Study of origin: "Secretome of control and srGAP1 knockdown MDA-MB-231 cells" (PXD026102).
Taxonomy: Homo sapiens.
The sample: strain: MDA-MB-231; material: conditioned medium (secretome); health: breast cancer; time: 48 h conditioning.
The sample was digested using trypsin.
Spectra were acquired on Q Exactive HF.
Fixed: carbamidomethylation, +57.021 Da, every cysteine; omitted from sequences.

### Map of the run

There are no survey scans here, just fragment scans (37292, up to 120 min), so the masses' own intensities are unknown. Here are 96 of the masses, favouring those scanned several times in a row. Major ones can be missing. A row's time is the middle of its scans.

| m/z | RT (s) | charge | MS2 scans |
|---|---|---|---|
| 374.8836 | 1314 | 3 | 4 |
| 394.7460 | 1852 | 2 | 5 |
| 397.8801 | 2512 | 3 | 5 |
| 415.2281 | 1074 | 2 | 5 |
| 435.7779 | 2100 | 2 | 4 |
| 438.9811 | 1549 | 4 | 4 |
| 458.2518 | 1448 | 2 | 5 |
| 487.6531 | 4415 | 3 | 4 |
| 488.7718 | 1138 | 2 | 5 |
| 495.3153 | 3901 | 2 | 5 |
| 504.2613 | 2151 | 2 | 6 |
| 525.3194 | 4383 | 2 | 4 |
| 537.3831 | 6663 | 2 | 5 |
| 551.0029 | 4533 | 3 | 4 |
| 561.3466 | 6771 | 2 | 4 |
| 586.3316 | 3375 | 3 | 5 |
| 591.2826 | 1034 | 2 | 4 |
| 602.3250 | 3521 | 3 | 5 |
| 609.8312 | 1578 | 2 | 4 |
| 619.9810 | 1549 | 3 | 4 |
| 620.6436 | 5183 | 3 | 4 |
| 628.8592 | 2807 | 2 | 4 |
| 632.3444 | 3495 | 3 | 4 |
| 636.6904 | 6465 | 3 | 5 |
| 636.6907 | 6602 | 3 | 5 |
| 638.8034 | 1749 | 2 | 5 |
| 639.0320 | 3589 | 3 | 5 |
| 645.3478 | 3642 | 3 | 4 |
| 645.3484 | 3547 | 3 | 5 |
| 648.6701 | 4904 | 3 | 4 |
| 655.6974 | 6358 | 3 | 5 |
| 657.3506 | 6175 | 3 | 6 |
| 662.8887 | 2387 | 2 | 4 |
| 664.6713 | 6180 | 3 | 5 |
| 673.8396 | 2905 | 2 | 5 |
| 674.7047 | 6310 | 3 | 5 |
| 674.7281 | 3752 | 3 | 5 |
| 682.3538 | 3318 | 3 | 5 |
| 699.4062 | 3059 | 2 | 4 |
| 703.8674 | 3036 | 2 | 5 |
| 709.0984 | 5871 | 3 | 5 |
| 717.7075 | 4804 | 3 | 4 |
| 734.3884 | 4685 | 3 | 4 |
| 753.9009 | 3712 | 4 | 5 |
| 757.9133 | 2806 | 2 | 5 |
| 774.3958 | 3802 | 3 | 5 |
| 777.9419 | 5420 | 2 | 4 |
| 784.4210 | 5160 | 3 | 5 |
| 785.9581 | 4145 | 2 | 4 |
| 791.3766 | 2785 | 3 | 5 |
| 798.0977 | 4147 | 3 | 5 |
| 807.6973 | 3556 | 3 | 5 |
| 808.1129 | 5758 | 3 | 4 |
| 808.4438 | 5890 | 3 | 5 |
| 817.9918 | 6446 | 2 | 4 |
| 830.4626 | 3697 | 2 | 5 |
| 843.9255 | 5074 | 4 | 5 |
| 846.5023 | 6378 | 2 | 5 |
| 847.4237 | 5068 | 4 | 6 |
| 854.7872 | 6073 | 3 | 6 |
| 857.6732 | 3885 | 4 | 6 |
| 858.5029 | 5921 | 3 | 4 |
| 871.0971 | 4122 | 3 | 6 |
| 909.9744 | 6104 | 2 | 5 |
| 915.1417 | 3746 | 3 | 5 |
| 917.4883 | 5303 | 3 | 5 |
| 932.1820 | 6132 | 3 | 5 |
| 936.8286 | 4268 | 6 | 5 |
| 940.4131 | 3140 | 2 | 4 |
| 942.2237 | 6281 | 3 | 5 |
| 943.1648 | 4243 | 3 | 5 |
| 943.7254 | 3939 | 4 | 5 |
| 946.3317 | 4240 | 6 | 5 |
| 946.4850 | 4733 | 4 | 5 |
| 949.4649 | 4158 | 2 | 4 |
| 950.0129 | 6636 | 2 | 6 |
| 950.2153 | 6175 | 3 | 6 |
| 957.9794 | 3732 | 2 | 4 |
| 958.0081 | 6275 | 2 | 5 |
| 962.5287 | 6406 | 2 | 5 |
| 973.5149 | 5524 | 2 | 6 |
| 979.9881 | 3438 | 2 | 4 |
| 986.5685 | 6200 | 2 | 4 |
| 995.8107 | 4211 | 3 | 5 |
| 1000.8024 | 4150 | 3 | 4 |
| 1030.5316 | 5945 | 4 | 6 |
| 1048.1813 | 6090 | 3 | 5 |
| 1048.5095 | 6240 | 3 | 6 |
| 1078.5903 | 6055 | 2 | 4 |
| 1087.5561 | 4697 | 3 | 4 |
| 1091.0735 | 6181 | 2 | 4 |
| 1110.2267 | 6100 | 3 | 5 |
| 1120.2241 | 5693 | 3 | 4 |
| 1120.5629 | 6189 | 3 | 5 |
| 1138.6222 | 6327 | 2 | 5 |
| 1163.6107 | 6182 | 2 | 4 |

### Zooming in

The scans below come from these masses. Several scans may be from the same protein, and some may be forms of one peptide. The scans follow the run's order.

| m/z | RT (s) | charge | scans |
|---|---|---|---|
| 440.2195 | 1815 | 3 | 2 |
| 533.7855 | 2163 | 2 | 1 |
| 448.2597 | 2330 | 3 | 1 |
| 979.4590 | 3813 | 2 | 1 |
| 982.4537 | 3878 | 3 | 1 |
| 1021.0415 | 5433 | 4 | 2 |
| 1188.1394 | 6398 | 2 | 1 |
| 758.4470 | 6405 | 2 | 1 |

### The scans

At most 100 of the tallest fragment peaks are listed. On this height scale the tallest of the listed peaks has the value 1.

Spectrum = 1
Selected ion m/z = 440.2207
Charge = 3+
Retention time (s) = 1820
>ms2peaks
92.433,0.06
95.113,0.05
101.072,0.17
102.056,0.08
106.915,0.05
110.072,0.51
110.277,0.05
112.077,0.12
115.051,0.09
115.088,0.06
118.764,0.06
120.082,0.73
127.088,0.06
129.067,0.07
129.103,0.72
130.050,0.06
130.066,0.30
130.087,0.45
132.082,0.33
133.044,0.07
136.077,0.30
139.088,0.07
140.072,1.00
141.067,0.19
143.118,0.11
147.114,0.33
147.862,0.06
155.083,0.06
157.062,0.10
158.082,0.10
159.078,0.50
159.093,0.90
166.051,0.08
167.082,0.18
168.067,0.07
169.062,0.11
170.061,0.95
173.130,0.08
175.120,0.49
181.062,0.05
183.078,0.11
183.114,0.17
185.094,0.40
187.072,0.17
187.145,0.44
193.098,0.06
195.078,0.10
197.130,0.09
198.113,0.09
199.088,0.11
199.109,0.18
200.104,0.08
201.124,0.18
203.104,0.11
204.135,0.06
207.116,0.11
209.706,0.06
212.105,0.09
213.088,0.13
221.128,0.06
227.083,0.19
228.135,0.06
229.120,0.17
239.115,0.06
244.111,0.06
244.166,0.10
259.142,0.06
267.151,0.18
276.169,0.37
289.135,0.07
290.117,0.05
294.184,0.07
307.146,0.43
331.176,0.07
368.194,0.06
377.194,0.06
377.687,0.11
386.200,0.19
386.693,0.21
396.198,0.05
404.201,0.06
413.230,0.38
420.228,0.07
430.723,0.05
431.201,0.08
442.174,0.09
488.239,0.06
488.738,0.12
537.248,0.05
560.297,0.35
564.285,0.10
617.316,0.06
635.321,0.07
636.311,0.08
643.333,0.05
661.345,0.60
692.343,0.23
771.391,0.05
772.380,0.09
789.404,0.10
Top candidate: ETLDAQTFHTR
Certainty: near certain, 99%
Not ruled out: -
Protein: Hepatocyte growth factor receptor (MET, P08581)
Marked peaks: 175.120 is y1; 276.169 is y2; 413.230 is y3; 207.116 is y3++; 560.297 is y4; 661.345 is y5; 331.176 is y5++; 789.404 is y6; 430.723 is y7++; 488.239 is y8++; 259.142 is y2-NH3; 396.198 is y3-NH3; 198.113 is y3-H2O++; 643.333 is y5-H2O; 771.391 is y6-H2O; 772.380 is y6-NH3; 386.200 is y6-H2O++; 386.693 is y6-NH3++; 213.088 is b2-H2O; 102.056 is a1; 203.104 is a2; 101.072 is Q immonium; 110.072 is H immonium; 120.082 is F immonium

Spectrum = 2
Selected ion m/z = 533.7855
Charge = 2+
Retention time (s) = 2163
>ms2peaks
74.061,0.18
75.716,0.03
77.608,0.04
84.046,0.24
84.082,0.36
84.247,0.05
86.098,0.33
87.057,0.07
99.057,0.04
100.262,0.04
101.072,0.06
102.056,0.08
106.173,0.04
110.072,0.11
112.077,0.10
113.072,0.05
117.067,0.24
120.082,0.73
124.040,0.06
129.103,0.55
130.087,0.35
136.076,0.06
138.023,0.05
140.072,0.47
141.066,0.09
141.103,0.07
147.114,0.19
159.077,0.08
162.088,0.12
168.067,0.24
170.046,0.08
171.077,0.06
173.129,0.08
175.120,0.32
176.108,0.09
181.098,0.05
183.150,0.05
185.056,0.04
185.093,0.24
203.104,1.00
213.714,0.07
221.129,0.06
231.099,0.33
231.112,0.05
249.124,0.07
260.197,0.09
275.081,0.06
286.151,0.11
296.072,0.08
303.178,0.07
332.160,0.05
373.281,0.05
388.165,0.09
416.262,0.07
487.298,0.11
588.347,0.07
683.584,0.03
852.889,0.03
Top candidate: TEFTTALQR
Certainty: near certain, 99%
Not ruled out: -
Protein: Hepatocyte growth factor receptor (MET, P08581)
Marked peaks: 175.120 is y1; 303.178 is y2; 416.262 is y3; 487.298 is y4; 588.347 is y5; 231.099 is b2; 286.151 is y2-NH3; 74.061 is a1; 203.104 is a2; 84.046 is E-H2O immonium; 86.098 is L/I immonium; 101.072 is Q immonium; 102.056 is E immonium; 120.082 is F immonium

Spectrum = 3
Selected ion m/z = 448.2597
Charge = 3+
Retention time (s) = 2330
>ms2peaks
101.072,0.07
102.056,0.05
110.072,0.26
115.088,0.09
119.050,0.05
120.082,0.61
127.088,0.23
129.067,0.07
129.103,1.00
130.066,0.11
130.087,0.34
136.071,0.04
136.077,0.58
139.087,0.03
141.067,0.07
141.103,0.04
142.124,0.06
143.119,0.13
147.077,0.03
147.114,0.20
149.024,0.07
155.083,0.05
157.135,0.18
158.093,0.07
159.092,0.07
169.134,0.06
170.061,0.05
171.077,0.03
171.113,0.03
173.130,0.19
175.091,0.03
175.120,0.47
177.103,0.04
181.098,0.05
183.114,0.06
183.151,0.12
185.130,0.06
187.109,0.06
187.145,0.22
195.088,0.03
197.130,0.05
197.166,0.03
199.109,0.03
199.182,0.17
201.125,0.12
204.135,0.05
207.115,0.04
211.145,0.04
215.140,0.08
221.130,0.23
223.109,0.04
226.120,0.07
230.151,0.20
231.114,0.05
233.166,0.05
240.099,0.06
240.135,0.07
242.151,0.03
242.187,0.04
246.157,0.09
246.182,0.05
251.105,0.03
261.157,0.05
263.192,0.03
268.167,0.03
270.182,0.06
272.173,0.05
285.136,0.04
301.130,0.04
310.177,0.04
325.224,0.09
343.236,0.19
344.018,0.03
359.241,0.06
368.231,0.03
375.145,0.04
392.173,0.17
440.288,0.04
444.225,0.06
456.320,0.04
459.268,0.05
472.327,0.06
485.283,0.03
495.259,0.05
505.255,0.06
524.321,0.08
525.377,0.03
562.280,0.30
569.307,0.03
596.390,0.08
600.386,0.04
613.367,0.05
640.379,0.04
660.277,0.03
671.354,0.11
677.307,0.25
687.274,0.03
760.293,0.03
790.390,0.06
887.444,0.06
Top candidate: ITKIPLN[Deamidated]GLGCR
Certainty: near certain, 99%
Not ruled out: -
Protein: Hepatocyte growth factor receptor (MET, P08581)
Marked peaks: 175.120 is y1; 392.173 is y3; 505.255 is y4; 562.280 is y5; 677.307 is y6; 790.390 is y7; 887.444 is y8; 444.225 is y8++; 215.140 is b2; 343.236 is b3; 456.320 is b4; 158.093 is y1-NH3; 375.145 is y3-NH3; 660.277 is y6-NH3; 197.130 is b2-H2O; 325.224 is b3-H2O; 187.145 is a2; 440.288 is internal TKIP

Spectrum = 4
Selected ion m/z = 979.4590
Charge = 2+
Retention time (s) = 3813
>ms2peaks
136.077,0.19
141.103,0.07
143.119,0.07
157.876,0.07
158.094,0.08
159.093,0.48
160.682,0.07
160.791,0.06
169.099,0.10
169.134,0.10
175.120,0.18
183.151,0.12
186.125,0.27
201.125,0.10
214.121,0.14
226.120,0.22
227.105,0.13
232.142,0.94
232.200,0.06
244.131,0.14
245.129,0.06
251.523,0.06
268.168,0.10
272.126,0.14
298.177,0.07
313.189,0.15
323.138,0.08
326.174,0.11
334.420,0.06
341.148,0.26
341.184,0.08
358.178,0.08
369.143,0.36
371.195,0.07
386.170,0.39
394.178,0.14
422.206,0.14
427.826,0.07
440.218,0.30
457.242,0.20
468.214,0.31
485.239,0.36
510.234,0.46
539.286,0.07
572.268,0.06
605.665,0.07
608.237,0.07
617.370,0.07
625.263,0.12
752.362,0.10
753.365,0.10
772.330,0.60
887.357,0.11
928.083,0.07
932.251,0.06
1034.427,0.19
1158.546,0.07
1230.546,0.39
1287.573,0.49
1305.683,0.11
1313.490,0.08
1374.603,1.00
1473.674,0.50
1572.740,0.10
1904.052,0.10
Top candidate: N[Deamidated]GVNVVSGPVFDFDYDGR
Certainty: very likely, 90%
Not ruled out: -
Protein: Ectonucleotide pyrophosphatase/phosphodiesterase family member 1 (ENPP1, P22413)
Marked peaks: 175.120 is y1; 232.142 is y2; 510.234 is y4; 625.263 is y5; 772.330 is y6; 887.357 is y7; 1034.427 is y8; 1230.546 is y10; 1287.573 is y11; 1374.603 is y12; 1473.674 is y13; 1572.740 is y14; 272.126 is b3; 386.170 is b4; 485.239 is b5; 158.094 is y1-NH3; 608.237 is y5-NH3; 369.143 is b4-NH3; 468.214 is b5-NH3; 244.131 is a3; 457.242 is a5; 186.125 is internal VN-CO; 214.121 is internal VN; 313.189 is internal VNV; 341.184 is internal VSGP; 136.077 is Y immonium

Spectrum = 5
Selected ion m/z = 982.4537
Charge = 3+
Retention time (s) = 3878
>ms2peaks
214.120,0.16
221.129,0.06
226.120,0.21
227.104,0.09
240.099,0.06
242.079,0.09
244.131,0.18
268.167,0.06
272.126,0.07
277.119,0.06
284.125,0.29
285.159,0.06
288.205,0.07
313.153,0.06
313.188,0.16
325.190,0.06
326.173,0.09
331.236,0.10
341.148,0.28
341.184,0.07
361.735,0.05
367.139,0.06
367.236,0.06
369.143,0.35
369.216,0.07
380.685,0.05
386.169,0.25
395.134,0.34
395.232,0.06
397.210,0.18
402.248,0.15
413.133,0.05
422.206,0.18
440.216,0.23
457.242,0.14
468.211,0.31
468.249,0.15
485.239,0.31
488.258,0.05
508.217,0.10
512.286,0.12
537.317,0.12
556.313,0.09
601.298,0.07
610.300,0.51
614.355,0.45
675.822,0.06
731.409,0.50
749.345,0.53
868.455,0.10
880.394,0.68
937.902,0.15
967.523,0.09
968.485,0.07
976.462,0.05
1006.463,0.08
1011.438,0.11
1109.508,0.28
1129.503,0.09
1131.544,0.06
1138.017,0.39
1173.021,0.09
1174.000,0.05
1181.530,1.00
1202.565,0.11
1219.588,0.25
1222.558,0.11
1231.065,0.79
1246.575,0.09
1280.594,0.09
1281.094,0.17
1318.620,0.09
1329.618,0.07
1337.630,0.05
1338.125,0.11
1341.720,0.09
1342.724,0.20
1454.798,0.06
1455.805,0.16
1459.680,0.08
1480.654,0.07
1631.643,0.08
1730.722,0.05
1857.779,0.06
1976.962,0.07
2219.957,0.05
Relative to scan 4, the neutral mass is about 987.44 Da heavier. Recurring here: scan 4's b3, b4 and b5. Moved by the same mass: scan 4's y2 to 1219.588 (y10 here).
Top candidate: N[Deamidated]GVNVVSGPVFDFDYDGRCDSLENLR
Certainty: very likely, 90%
Not ruled out: -
Protein: Ectonucleotide pyrophosphatase/phosphodiesterase family member 1 (ENPP1, P22413)
Marked peaks: 288.205 is y2; 402.248 is y3; 731.409 is y6; 1006.463 is y8; 1219.588 is y10; 610.300 is y10++; 749.345 is y12++; 880.394 is y14++; 937.902 is y15++; 1011.438 is y16++; 1109.508 is y18++; 1138.017 is y19++; 1181.530 is y20++; 1231.065 is y21++; 1280.594 is y22++; 1337.630 is y23++; 272.126 is b3; 386.169 is b4; 485.239 is b5; 1202.565 is y10-NH3; 601.298 is y10-H2O++; 1480.654 is y12-NH3; 1857.779 is y15-NH3; 1129.503 is y19-NH3++; 1173.021 is y20-NH3++; 1222.558 is y21-NH3++; 369.143 is b4-NH3; 468.211 is b5-NH3; 244.131 is a3; 457.242 is a5; 976.462 is prec-H2O+++; 214.120 is internal VN; 313.188 is internal VNV; 341.184 is internal VSGP; 1281.094 is y22++ isotope; 1338.125 is y23++ isotope

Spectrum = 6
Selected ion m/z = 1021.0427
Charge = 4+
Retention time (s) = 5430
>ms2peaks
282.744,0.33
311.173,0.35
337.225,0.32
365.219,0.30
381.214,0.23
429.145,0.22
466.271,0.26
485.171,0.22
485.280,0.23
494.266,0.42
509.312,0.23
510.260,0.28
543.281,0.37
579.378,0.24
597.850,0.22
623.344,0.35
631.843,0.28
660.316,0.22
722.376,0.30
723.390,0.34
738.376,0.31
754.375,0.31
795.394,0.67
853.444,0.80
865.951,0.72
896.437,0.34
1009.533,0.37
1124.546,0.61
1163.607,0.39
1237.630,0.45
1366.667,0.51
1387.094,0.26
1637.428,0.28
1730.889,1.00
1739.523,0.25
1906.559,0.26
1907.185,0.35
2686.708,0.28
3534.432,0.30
Top candidate: VAVSADPNVPNVVVTGLTLVCSSAPGPLELDLTGDLESFK
Certainty: very likely, 90%
Not ruled out: -
Protein: Rho GDP-dissociation inhibitor 1 (ARHGDIA, P52565)
Marked peaks: 381.214 is y3; 510.260 is y4; 623.344 is y5; 738.376 is y6; 795.394 is y7; 896.437 is y8; 1009.533 is y9; 1124.546 is y10; 1237.630 is y11; 1366.667 is y12; 1730.889 is y16; 865.951 is y16++; 543.281 is b6; 754.375 is b8; 853.444 is b9; 1163.607 is b12; 311.173 is internal PNV; 365.219 is internal PGPL; 494.266 is internal PGPLE; 509.312 is internal PNVVV

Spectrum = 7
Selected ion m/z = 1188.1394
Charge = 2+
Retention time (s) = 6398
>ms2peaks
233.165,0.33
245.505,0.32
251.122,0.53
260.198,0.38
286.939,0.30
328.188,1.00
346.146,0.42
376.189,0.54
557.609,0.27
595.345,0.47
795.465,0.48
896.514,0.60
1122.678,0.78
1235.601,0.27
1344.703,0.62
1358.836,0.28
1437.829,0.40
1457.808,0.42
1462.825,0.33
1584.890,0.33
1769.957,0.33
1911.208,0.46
Top candidate: VDLFMGQFSEVLLTSISTFIK
Certainty: very likely, 90%
Not ruled out: -
Protein: Hepatocyte growth factor receptor (MET, P08581)
Marked peaks: 260.198 is y2; 595.345 is y5; 795.465 is y7; 896.514 is y8; 1122.678 is y10; 1437.829 is y13; 1584.890 is y14; 1769.957 is y16; 328.188 is b3; 376.189 is internal DLF

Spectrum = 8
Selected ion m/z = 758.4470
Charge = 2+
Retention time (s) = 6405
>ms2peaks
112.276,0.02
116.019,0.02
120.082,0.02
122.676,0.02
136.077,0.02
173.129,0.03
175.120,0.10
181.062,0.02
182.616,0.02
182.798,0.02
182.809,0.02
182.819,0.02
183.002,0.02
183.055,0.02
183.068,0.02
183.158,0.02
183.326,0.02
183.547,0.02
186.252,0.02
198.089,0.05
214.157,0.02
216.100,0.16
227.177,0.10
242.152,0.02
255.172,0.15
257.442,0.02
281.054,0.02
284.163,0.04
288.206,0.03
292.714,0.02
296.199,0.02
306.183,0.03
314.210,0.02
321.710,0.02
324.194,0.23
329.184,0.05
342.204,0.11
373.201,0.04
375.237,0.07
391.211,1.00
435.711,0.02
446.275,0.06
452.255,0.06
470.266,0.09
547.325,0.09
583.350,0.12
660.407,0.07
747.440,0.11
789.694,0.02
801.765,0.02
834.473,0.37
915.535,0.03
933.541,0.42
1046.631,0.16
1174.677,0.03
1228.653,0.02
Top candidate: KVQNIKMWLSLR
Certainty: very likely, 90%
Not ruled out: -
Protein: Protein PHTF2 (PHTF2, Q8N3S3)
Marked peaks: 175.120 is y1; 288.206 is y2; 375.237 is y3; 933.541 is y7; 1046.631 is y8; 915.535 is y7-H2O; 296.199 is internal LSL-H2O; 314.210 is internal LSL

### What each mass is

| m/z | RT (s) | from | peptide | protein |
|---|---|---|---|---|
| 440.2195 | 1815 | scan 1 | ETLDAQTFHTR | MET |
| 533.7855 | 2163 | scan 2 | TEFTTALQR | MET |
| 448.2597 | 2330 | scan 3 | ITKIPLN[Deamidated]GLGCR | MET |
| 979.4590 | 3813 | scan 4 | N[Deamidated]GVNVVSGPVFDFDYDGR | ENPP1 |
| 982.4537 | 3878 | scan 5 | N[Deamidated]GVNVVSGPVFDFDYDGRCDSLENLR | ENPP1 |
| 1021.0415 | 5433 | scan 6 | VAVSADPNVPNVVVTGLTLVCSSAPGPLELDLTGDLESFK | ARHGDIA |
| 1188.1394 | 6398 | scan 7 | VDLFMGQFSEVLLTSISTFIK | MET |
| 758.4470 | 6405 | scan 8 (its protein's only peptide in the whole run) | KVQNIKMWLSLR | PHTF2 (rests on one peptide) |

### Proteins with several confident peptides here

- Scans 1, 2, 3 and 7: 4 peptides of Hepatocyte growth factor receptor (MET, P08581). These scans cover residues 267-277, 418-447 and 510-521 of its 1390 residues.
- Scans 4 and 5: 2 peptides of Ectonucleotide pyrophosphatase/phosphodiesterase family member 1 (ENPP1, P22413). These scans cover residues 789-814 of its 925 residues.